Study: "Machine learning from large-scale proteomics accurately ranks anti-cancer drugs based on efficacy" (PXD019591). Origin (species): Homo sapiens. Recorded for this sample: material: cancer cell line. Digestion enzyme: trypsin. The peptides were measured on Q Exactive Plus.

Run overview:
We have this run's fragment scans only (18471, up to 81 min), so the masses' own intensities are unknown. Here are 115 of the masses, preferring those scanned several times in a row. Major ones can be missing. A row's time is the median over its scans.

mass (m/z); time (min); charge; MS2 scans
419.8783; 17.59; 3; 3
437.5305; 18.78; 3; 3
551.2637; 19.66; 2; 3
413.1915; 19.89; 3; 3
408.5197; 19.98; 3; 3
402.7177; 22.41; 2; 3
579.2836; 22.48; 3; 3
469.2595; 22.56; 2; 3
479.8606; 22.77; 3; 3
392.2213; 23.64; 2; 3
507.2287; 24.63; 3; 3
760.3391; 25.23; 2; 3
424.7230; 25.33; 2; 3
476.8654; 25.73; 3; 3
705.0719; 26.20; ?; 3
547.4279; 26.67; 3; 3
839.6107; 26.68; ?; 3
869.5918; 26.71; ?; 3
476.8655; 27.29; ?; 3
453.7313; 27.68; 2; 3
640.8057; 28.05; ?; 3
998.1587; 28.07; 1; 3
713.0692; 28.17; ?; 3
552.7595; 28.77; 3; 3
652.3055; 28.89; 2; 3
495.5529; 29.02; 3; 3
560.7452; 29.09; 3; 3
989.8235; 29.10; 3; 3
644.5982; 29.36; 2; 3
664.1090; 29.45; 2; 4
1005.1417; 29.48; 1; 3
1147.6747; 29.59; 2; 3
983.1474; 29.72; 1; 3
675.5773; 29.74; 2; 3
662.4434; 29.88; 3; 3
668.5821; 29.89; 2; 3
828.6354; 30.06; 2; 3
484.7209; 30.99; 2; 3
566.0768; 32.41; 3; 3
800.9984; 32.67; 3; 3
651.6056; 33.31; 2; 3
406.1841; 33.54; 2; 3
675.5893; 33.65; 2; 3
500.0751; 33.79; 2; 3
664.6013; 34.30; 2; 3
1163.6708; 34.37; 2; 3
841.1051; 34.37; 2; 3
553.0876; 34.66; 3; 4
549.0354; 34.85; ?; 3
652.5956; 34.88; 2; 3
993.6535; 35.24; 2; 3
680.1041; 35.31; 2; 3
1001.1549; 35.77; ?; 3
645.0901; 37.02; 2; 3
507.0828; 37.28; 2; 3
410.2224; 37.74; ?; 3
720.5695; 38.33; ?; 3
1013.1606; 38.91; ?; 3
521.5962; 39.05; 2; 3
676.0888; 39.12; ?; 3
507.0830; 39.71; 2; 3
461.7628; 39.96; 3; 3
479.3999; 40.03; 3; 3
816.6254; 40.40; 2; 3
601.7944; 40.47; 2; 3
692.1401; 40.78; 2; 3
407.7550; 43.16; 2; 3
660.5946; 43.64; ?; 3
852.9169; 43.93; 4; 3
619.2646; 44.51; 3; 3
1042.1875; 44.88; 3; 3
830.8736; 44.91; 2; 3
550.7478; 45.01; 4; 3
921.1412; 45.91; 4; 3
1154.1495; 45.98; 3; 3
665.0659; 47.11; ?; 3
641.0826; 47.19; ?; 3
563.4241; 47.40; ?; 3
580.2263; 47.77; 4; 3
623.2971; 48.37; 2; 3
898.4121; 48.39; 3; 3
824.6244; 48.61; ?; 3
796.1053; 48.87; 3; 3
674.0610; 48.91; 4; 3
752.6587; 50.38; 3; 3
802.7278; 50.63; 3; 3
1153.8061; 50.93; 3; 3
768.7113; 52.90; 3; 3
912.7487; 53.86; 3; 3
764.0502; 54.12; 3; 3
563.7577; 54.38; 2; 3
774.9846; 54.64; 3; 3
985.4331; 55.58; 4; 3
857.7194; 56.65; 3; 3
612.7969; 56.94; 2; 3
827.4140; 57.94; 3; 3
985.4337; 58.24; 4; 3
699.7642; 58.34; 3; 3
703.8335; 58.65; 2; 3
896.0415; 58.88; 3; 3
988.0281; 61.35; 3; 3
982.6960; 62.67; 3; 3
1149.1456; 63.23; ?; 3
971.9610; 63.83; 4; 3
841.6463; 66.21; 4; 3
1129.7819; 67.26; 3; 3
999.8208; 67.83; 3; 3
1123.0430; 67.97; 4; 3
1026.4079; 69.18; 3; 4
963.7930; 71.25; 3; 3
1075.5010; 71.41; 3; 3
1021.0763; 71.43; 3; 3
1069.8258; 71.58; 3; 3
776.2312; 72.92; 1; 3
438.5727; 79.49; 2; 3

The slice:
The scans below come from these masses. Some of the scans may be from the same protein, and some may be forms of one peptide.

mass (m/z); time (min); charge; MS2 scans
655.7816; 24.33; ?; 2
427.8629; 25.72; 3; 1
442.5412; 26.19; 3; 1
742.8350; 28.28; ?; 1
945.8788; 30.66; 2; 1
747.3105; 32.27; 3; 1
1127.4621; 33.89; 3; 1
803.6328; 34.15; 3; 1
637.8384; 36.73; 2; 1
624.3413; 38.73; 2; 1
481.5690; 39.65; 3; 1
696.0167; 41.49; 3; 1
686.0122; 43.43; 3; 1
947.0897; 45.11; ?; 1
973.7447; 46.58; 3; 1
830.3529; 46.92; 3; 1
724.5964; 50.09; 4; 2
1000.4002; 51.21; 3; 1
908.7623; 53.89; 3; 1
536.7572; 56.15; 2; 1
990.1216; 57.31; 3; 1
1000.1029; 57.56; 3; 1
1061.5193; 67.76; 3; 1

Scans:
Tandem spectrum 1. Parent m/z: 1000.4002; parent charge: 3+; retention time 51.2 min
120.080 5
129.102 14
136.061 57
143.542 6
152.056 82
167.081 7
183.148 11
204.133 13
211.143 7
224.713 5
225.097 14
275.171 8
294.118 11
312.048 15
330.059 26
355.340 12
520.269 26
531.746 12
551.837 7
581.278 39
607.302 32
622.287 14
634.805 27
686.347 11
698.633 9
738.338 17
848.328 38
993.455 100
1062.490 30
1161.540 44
Best hit: SHS[Phospho]TGGLQDTGNQS[Phospho]PLVS[Phospho]PSAMSSSAAGK [likely]; alternatively SHST[Phospho]GGLQDTGNQS[Phospho]PLVS[Phospho]PSAMSSSAAGK [long shot]; alternatively SHS[Phospho]TGGLQDT[Phospho]GNQSPLVS[Phospho]PSAMSSSAAGK [long shot]
The doubt is over which residue is modified.
Protein: Neuron navigator 3 (NAV3, Q8IVL0)
Peak identities for the first candidate:
129.102 y1-H2O
183.148 int PL-CO
204.133 y2
211.143 int PL
225.097 b2
275.171 y3
294.118 b3-H3PO4
520.269 y6
531.746 y12-H3PO4++
581.278 y13-H3PO4++
607.302 y7
622.287 b7-H3PO4
686.347 y15-H3PO4++
738.338 y8
848.328 b8
993.455 y11
1062.490 y12-H3PO4
1161.540 y13-H3PO4

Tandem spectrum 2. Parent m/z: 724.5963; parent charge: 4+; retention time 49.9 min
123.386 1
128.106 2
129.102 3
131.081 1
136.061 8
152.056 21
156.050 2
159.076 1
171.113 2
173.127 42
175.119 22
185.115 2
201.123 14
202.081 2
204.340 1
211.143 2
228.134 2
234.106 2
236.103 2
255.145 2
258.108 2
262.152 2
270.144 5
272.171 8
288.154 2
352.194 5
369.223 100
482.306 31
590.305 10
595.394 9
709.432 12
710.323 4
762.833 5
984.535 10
Best hit: TVSS[Phospho]PPTS[Phospho]PRPGSAATVSASTSNIIPPR [long shot]; alternatively TVSS[Phospho]PPTSPRPGSAATVS[Phospho]ASTSNIIPPR [long shot]; alternatively TVSS[Phospho]PPTSPRPGS[Phospho]AATVSASTSNIIPPR [long shot]; alternatively TVSS[Phospho]PPTSPRPGSAAT[Phospho]VSASTSNIIPPR [long shot]
The doubt is over which residue is modified.
Protein: Signal recognition particle subunit SRP72 (SRP72, O76094), if the peptide is right
Peak identities for the first candidate:
131.081 int SA-CO
159.076 int SA
173.127 a2
175.119 y1
185.115 y3++
201.123 b2
202.081 int SN
211.143 int IP
228.134 int NI
255.145 y2-NH3
270.144 b3-H2O
272.171 y2
288.154 b3
352.194 y3-NH3
369.223 y3
482.306 y4
595.394 y5
709.432 y6
984.535 y9

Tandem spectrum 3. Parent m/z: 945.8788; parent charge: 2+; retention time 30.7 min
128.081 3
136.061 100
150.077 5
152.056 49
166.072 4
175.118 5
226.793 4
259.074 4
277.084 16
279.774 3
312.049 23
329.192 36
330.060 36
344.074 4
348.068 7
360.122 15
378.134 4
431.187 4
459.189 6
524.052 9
Best hit: M[Oxidation]ETVSNASSSSNPSS[Phospho]PGR [toss-up]; alternatively M[Oxidation]ETVSNASSSS[Phospho]NPSSPGR [long shot]
The doubt is over which residue is modified.
Protein: Sister chromatid cohesion protein PDS5 homolog B (PDS5B, Q9NTI5), if the peptide is right
Peak identities for the first candidate:
175.118 y1
259.074 b2-H2O
277.084 b2
329.192 y3
360.122 b3-H2O
378.134 b3
459.189 b4-H2O

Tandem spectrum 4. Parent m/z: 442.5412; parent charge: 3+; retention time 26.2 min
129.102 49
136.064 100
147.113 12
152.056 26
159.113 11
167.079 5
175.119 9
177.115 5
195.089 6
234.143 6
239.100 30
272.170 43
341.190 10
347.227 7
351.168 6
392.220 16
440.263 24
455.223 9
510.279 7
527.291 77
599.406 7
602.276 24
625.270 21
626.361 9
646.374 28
Best hit: KEQSEVSVS[Phospho]PR [near certain]
Protein: Arginine/serine-rich coiled-coil protein 2 (RSRC2, Q7L4I2)
Peak identities:
175.119 y1
272.170 y2
341.190 y3-H3PO4
440.263 y4-H3PO4
455.223 b4-H2O
527.291 y5-H3PO4
602.276 b5
625.270 y5
626.361 y6-H3PO4

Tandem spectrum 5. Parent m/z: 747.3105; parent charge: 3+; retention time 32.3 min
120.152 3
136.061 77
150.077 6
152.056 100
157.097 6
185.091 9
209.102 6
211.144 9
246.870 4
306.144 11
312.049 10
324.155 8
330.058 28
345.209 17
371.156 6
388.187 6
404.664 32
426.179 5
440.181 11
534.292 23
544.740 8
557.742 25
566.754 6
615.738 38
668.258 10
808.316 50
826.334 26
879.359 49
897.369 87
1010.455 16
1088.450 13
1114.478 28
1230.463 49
Best hit: AHSENEGTALPSADSC[Carbamidomethyl]TS[Phospho]PTK [toss-up]; alternatively AHSENEGTALPSADS[Phospho]C[Carbamidomethyl]TSPTK [long shot]; alternatively AHSENEGTALPSADSC[Carbamidomethyl]T[Phospho]SPTK [long shot]
The doubt is over which residue is modified.
Protein: Neuron navigator 3 (NAV3, Q8IVL0)
Peak identities for the first candidate:
157.097 int PS-CO
185.091 int PS
209.102 b2
211.144 int LP
345.209 y3
371.156 int PSAD
404.664 b8-H2O++
440.181 b9-H2O++
566.754 y11-H3PO4++
615.738 y11++
668.258 b6
808.316 b8-H2O
826.334 b8
879.359 b9-H2O
897.369 b9
1010.455 b10
1230.463 y11

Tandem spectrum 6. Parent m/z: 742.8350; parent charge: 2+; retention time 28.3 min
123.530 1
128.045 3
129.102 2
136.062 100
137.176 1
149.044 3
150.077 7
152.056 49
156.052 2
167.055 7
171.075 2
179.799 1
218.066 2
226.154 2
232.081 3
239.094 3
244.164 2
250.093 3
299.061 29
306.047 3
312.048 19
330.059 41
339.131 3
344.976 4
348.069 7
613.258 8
Best hit: EGSTQQLQTTS[Phospho]PK [toss-up]; alternatively EGSTQQLQTT[Phospho]SPK [long shot]; alternatively EGSTQQLQT[Phospho]TSPK [long shot]
The doubt is over which residue is modified.
Protein: RNA-binding protein 26 (RBM26, Q5T8P6), if the peptide is right
Peak identities for the first candidate:
129.102 y1-H2O
226.154 y2-H2O
244.164 y2
613.258 y5

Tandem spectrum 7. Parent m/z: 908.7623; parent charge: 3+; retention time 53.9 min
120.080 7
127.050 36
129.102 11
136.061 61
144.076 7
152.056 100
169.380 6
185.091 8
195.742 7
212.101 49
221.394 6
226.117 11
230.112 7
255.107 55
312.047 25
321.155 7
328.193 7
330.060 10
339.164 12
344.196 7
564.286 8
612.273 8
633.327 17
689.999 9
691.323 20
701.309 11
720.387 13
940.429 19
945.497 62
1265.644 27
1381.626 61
Best hit: S[Phospho]PREYYVQQEVIVLFC[Carbamidomethyl]ETVER [toss-up]
Protein: Lateral signaling target protein 2 homolog (ZFYVE28, Q9HCC9), if the peptide is right
Peak identities:
120.080 Imm-F
633.327 y5
940.429 y7
1265.644 y10

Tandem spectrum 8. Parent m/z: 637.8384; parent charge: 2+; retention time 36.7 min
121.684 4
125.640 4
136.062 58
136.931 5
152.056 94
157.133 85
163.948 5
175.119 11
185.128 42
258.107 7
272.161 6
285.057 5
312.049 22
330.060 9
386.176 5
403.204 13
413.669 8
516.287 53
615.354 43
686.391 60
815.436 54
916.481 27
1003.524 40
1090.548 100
Best hit: AISSTEAVLNNR [near certain]
Protein: RNA-binding protein 26 (RBM26, Q5T8P6) (or a close relative)
Peak identities:
157.133 a2
175.119 y1
185.128 b2
272.161 b3
386.176 y3-NH3
403.204 y3
516.287 y4
615.354 y5
686.391 y6
815.436 y7
916.481 y8
1003.524 y9
1090.548 y10

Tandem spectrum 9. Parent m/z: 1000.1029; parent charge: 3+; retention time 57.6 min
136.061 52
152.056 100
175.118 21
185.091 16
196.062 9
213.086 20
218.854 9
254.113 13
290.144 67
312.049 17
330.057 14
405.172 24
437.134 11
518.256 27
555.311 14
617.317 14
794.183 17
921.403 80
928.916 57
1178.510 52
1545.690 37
Best hit: ETPSSLAVGSDPDVGS[Phospho]LQEQGSC[Carbamidomethyl]VLDDR [very likely]
Protein: PAS domain-containing serine/threonine-protein kinase (PASK, Q96RG2)
Peak identities:
175.118 y1
185.091 int PS
213.086 b2-H2O
290.144 y2
405.172 y3
518.256 y4
555.311 int PSSLAV
617.317 y5
921.403 y8
928.916 y17-H3PO4++
1178.510 y10
1545.690 y14-H3PO4

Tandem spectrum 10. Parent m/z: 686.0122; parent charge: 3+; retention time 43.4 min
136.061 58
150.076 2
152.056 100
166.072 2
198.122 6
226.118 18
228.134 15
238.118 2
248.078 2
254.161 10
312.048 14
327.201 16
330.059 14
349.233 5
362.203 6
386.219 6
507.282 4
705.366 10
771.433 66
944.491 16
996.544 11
Best hit: RPLS[Phospho]GPDVGTPQPAGLASGAK [toss-up]; alternatively RPLSGPDVGT[Phospho]PQPAGLASGAK [long shot]
The doubt is over which residue is modified.
Protein: Serine/threonine-protein kinase PAK 4 (PAK4, O96013)
Peak identities for the first candidate:
226.118 int PAG
254.161 b2
349.233 b3-H2O
362.203 y4
386.219 y9++
705.366 b7-H3PO4
771.433 y9
996.544 y11

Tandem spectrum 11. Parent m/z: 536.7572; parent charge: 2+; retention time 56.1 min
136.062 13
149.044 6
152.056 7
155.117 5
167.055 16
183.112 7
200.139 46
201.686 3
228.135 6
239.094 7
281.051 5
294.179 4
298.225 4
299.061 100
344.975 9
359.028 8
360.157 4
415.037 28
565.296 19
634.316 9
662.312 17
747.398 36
Best hit: NLLS[Phospho]PSSFK [near certain]
Protein: Zinc finger homeobox protein 4 (ZFHX4, Q86UP3)
Peak identities:
200.139 a2
228.135 b2
294.179 y2
565.296 y5
634.316 y6-H3PO4
747.398 y7-H3PO4

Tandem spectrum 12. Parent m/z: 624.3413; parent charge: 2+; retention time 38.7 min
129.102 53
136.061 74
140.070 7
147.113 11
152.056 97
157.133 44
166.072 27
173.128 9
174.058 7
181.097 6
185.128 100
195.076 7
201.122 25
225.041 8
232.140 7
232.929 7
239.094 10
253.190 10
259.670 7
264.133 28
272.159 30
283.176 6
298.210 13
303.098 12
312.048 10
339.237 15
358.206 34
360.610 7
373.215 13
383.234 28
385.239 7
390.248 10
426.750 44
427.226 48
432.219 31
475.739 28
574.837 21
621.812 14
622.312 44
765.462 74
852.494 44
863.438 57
Best hit: IAISPLKS[Phospho]PNK [near certain]
Protein: Protein lin-54 homolog (LIN54, Q6MZP7)
Peak identities:
129.102 y1-H2O
147.113 y1
157.133 a2
173.128 int IS-CO
185.128 b2
201.122 int IS
272.159 int AIS
298.210 b3
339.237 int PLK
358.206 y3
383.234 y7-H3PO4++
385.239 b4
426.750 y8-H3PO4++
427.226 y4-H3PO4
432.219 y7++
475.739 y8++
765.462 y7-H3PO4
852.494 y8-H3PO4
863.438 y7

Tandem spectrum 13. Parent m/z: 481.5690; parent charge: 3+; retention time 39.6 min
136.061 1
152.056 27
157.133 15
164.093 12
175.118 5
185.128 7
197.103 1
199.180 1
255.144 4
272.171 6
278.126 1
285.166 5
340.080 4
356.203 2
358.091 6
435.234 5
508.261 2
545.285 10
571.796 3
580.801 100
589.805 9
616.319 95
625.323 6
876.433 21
Best hit: LAAGRPFNT[Phospho]YPR [near certain]
Protein: Serine/threonine-protein kinase PAK 4 (PAK4, O96013)
Peak identities:
157.133 a2
175.118 y1
185.128 b2
255.144 y2-NH3
272.171 y2
285.166 int AGR
356.203 int AAGR
435.234 y3
545.285 y9-H3PO4++
580.801 y10-H3PO4++
616.319 y11-H3PO4++
876.433 y7-H3PO4

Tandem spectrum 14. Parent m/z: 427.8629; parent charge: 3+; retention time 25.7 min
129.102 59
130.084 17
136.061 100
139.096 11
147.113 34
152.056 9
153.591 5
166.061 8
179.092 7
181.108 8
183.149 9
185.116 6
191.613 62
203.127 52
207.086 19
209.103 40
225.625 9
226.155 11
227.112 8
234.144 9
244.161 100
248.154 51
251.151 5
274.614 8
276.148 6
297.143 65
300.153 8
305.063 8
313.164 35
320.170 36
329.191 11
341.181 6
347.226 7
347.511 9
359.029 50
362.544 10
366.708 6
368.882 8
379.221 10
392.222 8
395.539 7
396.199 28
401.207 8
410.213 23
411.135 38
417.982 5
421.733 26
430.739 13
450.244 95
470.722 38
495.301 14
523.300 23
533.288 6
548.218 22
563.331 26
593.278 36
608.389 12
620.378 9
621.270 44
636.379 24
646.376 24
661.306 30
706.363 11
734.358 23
Best hit: SRS[Phospho]PIIHS[Phospho]PK [very likely]; alternatively S[Phospho]RSPIIHS[Phospho]PK [long shot]
The doubt is over which residue is modified.
Protein: Pre-mRNA cleavage complex 2 protein Pcf11 (PCF11, O94913)
Peak identities for the first candidate:
129.102 y1-H2O
130.084 y1-NH3
147.113 y1
225.625 y4-H3PO4++
226.155 y2-H2O
227.112 b2-NH3
244.161 y2
274.614 y4++
313.164 b3-H3PO4
410.213 b4-H3PO4
411.135 b3
450.244 y4-H3PO4
470.722 b8-H3PO4++
523.300 b5-H3PO4
548.218 y4
563.331 y5-H3PO4
593.278 a5
621.270 b5
636.379 b6-H3PO4
661.306 y5
706.363 a6
734.358 b6

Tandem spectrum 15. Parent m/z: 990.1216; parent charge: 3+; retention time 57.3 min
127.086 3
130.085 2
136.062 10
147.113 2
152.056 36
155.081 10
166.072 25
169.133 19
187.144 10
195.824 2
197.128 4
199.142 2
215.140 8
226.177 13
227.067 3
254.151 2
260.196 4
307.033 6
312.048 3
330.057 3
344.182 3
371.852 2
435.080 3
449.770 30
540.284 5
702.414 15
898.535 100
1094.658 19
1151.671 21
Best hit: TLENS[Phospho]PISSC[Carbamidomethyl]DTSDTEGPVPVNSAAVLK [toss-up]; alternatively TLENSPIS[Phospho]SC[Carbamidomethyl]DTSDTEGPVPVNSAAVLK [long shot]; alternatively TLENSPISSC[Carbamidomethyl]DTS[Phospho]DTEGPVPVNSAAVLK [long shot]; alternatively TLENSPISS[Phospho]C[Carbamidomethyl]DTSDTEGPVPVNSAAVLK [long shot]
The doubt is over which residue is modified.
Protein: Actin filament-associated protein 1 (AFAP1, Q8N556), if the peptide is right
Peak identities for the first candidate:
127.086 int GP-CO
130.085 y1-NH3
147.113 y1
155.081 int GP
187.144 a2
197.128 b2-H2O
215.140 b2
254.151 int GPV
260.196 y2
344.182 b3
449.770 y9++
702.414 y7
898.535 y9
1094.658 y11
1151.671 y12

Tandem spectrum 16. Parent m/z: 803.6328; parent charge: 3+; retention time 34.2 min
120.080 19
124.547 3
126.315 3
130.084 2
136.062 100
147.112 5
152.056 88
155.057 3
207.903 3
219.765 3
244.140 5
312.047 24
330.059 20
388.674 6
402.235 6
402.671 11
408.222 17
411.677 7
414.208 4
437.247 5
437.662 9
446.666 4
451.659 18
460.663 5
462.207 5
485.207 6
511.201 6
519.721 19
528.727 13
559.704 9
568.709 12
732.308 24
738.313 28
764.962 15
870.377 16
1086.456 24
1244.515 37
Best hit: RSS[Phospho]TSS[Phospho]DHFSASEC[Carbamidomethyl]SSQGGFK [long shot]; alternatively RSST[Phospho]SS[Phospho]DHFSASEC[Carbamidomethyl]SSQGGFK [long shot]; alternatively RSS[Phospho]TS[Phospho]SDHFSASEC[Carbamidomethyl]SSQGGFK [long shot]; alternatively RSST[Phospho]S[Phospho]SDHFSASEC[Carbamidomethyl]SSQGGFK [long shot]
The doubt is over which residue is modified.
Protein: Protocadherin-9 (PCDH9, Q9HC56), if the peptide is right
Peak identities for the first candidate:
120.080 Imm-F
130.084 y1-NH3
147.112 y1
244.140 b2
408.222 y4
414.208 b4-H3PO4
460.663 b8-H3PO4++
870.377 y8
1086.456 y10
1244.515 y12

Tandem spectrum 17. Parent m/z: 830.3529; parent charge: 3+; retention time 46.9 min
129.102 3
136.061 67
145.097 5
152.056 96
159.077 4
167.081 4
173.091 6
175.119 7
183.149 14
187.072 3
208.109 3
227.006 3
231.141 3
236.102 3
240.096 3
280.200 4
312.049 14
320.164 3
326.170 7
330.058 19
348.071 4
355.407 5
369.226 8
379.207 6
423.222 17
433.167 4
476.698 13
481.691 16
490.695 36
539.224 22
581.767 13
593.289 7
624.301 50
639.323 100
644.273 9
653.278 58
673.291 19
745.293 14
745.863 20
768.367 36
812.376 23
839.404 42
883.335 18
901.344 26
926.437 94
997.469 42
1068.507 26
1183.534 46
Best hit: TATC[Carbamidomethyl]HSSSS[Phospho]PPIDAASAEPYGFR [likely]; alternatively TATC[Carbamidomethyl]HSSS[Phospho]SPPIDAASAEPYGFR [long shot]
The doubt is over which residue is modified.
Protein: Microtubule-associated protein 1B (MAP1B, P46821)
Peak identities for the first candidate:
145.097 a2
159.077 int AS
173.091 b2
175.119 y1
187.072 int DA
320.164 y5++
326.170 int PID
379.207 y3
423.222 int PPID
639.323 y5
745.293 b7
745.863 y14++
768.367 y6
839.404 y7
901.344 b9-H3PO4
926.437 y8
997.469 y9
1068.507 y10
1183.534 y11

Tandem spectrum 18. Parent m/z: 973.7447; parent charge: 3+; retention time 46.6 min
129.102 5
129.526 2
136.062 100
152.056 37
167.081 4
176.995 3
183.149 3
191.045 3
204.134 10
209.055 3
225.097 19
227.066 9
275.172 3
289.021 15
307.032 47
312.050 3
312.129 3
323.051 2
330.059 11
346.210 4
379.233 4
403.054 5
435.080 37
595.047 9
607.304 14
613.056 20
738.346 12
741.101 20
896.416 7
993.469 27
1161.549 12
Best hit: SHSTGGLQDTGNQS[Phospho]PLVS[Phospho]PSAMSSSAAGK [likely]; alternatively SHST[Phospho]GGLQDTGNQSPLVS[Phospho]PSAMSSSAAGK [long shot]; alternatively SHSTGGLQDT[Phospho]GNQSPLVS[Phospho]PSAMSSSAAGK [long shot]
The doubt is over which residue is modified.
Protein: Neuron navigator 3 (NAV3, Q8IVL0)
Peak identities for the first candidate:
129.102 y1-H2O
204.134 y2
225.097 b2
275.172 y3
312.129 b3
346.210 y4
607.304 y7
738.346 y8
896.416 y10
993.469 y11
1161.549 y13-H3PO4

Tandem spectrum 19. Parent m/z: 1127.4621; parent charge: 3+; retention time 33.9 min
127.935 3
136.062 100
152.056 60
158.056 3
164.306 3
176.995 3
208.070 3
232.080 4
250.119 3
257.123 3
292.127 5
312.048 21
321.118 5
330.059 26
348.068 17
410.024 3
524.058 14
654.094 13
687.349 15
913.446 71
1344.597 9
Best hit: no reliable match

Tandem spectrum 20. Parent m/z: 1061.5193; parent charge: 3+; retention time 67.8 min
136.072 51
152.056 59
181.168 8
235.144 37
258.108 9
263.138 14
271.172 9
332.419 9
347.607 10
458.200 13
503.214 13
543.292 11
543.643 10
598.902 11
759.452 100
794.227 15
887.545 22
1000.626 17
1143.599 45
Best hit: YVEQYVGTEGASSS[Phospho]PTEGFLLKPVFLQR [long shot]; alternatively YVEQYVGTEGASS[Phospho]SPTEGFLLKPVFLQR [long shot]; alternatively YVEQYVGTEGASSSPT[Phospho]EGFLLKPVFLQR [long shot]; alternatively YVEQYVGTEGAS[Phospho]SSPTEGFLLKPVFLQR [long shot]
The doubt is over which residue is modified.
Protein: Paired amphipathic helix protein Sin3b (SIN3B, O75182), if the peptide is right
Peak identities for the first candidate:
235.144 a2
258.108 int EQ
263.138 b2
503.214 b4-NH3
759.452 y6
887.545 y7
1000.626 y8

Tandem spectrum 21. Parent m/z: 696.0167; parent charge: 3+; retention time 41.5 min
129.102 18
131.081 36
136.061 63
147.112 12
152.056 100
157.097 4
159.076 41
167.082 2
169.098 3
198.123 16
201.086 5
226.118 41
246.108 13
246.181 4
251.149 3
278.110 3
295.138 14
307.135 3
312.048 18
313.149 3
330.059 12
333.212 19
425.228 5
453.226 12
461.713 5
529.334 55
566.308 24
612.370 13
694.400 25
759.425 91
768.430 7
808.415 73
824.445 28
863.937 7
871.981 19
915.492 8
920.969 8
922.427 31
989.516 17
Best hit: SASPQPAFHLKPDT[Phospho]PVSVK [near certain]
Protein: Protocadherin-9 (PCDH9, Q9HC56)
Peak identities:
129.102 y1-H2O
131.081 a2
147.112 y1
159.076 b2
169.098 int PA
198.123 int PQ-CO
226.118 int PQ
246.108 b3
246.181 y2
251.149 int HL
295.138 int SPQ-H2O
313.149 int SPQ
333.212 y3
453.226 int PAFH
461.713 y8++
529.334 y5
566.308 int PAFHL
612.370 y6-H3PO4
694.400 int PAFHLK
759.425 y14-H3PO4++
808.415 y14++
824.445 y8-H3PO4
863.937 y15-NH3++
871.981 y16-H3PO4++
915.492 y17-H3PO4++
920.969 y16++
922.427 y8

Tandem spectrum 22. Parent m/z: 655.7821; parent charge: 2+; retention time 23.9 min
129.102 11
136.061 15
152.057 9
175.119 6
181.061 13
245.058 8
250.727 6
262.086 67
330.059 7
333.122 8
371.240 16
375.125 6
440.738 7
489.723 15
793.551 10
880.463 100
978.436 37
Best hit: NM[Oxidation]APSQQS[Phospho]PVR [likely]; alternatively NM[Oxidation]APS[Phospho]QQSPVR [long shot]
The doubt is over which residue is modified.
Protein: Abl interactor 2 (ABI2, Q9NYB9)
Peak identities for the first candidate:
175.119 y1
245.058 b2-NH3
262.086 b2
333.122 b3
371.240 y3
440.738 y8-H3PO4++
489.723 y8++
880.463 y8-H3PO4
978.436 y8

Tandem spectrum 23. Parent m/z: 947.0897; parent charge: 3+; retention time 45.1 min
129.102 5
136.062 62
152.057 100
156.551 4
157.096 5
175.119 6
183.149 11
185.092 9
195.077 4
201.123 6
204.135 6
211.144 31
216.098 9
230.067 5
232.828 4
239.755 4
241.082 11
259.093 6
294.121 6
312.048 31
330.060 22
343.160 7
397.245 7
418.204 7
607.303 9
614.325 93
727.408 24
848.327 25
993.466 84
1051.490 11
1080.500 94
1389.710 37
Best hit: S[Phospho]HSTGGLQDTGNQSPLVSPSAMSSSAAGK [toss-up]; alternatively SHS[Phospho]TGGLQDTGNQSPLVSPSAMSSSAAGK [long shot]; alternatively SHST[Phospho]GGLQDTGNQSPLVSPSAMSSSAAGK [long shot]
The doubt is over which residue is modified.
Protein: Neuron navigator 3 (NAV3, Q8IVL0)
Peak identities for the first candidate:
129.102 y1-H2O
204.135 y2
216.098 int TGG
294.121 b3-H3PO4
343.160 int SPSA
397.245 int SPLV
607.303 y7
848.327 b8
993.466 y11
1051.490 y22-H2O++
1080.500 y12
1389.710 y15

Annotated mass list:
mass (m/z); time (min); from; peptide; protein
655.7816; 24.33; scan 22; NM[Oxidation]APSQQS[Phospho]PVR (site uncertain); ABI2
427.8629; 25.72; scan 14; SRS[Phospho]PIIHS[Phospho]PK (site uncertain); PCF11
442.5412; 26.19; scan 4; KEQSEVSVS[Phospho]PR; RSRC2
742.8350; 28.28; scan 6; EGSTQQLQTTS[Phospho]PK (only a guess); RBM26, if the peptide is right
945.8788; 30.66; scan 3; M[Oxidation]ETVSNASSSSNPSS[Phospho]PGR (only a guess); PDS5B, if the peptide is right
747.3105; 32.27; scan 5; AHSENEGTALPSADSC[Carbamidomethyl]TS[Phospho]PTK (site uncertain); NAV3
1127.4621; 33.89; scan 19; unassigned; -
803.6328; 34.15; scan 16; RSS[Phospho]TSS[Phospho]DHFSASEC[Carbamidomethyl]SSQGGFK (only a guess); PCDH9, if the peptide is right
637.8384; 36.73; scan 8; AISSTEAVLNNR; RBM26 (or a close relative)
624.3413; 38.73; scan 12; IAISPLKS[Phospho]PNK; LIN54
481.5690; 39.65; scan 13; LAAGRPFNT[Phospho]YPR; PAK4
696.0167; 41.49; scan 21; SASPQPAFHLKPDT[Phospho]PVSVK; PCDH9
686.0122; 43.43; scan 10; RPLS[Phospho]GPDVGTPQPAGLASGAK (site uncertain); PAK4
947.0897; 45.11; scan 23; S[Phospho]HSTGGLQDTGNQSPLVSPSAMSSSAAGK (site uncertain); NAV3
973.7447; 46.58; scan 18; SHSTGGLQDTGNQS[Phospho]PLVS[Phospho]PSAMSSSAAGK (site uncertain); NAV3
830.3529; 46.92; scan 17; TATC[Carbamidomethyl]HSSSS[Phospho]PPIDAASAEPYGFR (site uncertain); MAP1B
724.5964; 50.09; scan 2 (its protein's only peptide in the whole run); TVSS[Phospho]PPTS[Phospho]PRPGSAATVSASTSNIIPPR (only a guess); SRP72, if the peptide is right (rests on one peptide)
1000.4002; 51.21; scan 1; SHS[Phospho]TGGLQDTGNQS[Phospho]PLVS[Phospho]PSAMSSSAAGK (site uncertain); NAV3
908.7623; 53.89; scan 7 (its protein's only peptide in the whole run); S[Phospho]PREYYVQQEVIVLFC[Carbamidomethyl]ETVER (uncertain); ZFYVE28, if the peptide is right (rests on one peptide)
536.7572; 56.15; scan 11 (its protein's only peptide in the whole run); NLLS[Phospho]PSSFK; ZFHX4 (rests on one peptide)
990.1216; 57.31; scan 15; TLENS[Phospho]PISSC[Carbamidomethyl]DTSDTEGPVPVNSAAVLK (uncertain); AFAP1, if the peptide is right
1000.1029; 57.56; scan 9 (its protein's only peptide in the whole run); ETPSSLAVGSDPDVGS[Phospho]LQEQGSC[Carbamidomethyl]VLDDR; PASK (rests on one peptide)
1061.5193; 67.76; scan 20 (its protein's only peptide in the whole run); YVEQYVGTEGASSS[Phospho]PTEGFLLKPVFLQR (only a guess); SIN3B, if the peptide is right (rests on one peptide)

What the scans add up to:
- Scans 1, 5, 18 and 23: 2 peptides of Neuron navigator 3 (NAV3, Q8IVL0). These scans cover residues 637-657 and 1446-1474 of its 2385 residues.
- Scans 10 and 13: 2 peptides of Serine/threonine-protein kinase PAK 4 (PAK4, O96013). These scans cover residues 178-210 of its 591 residues.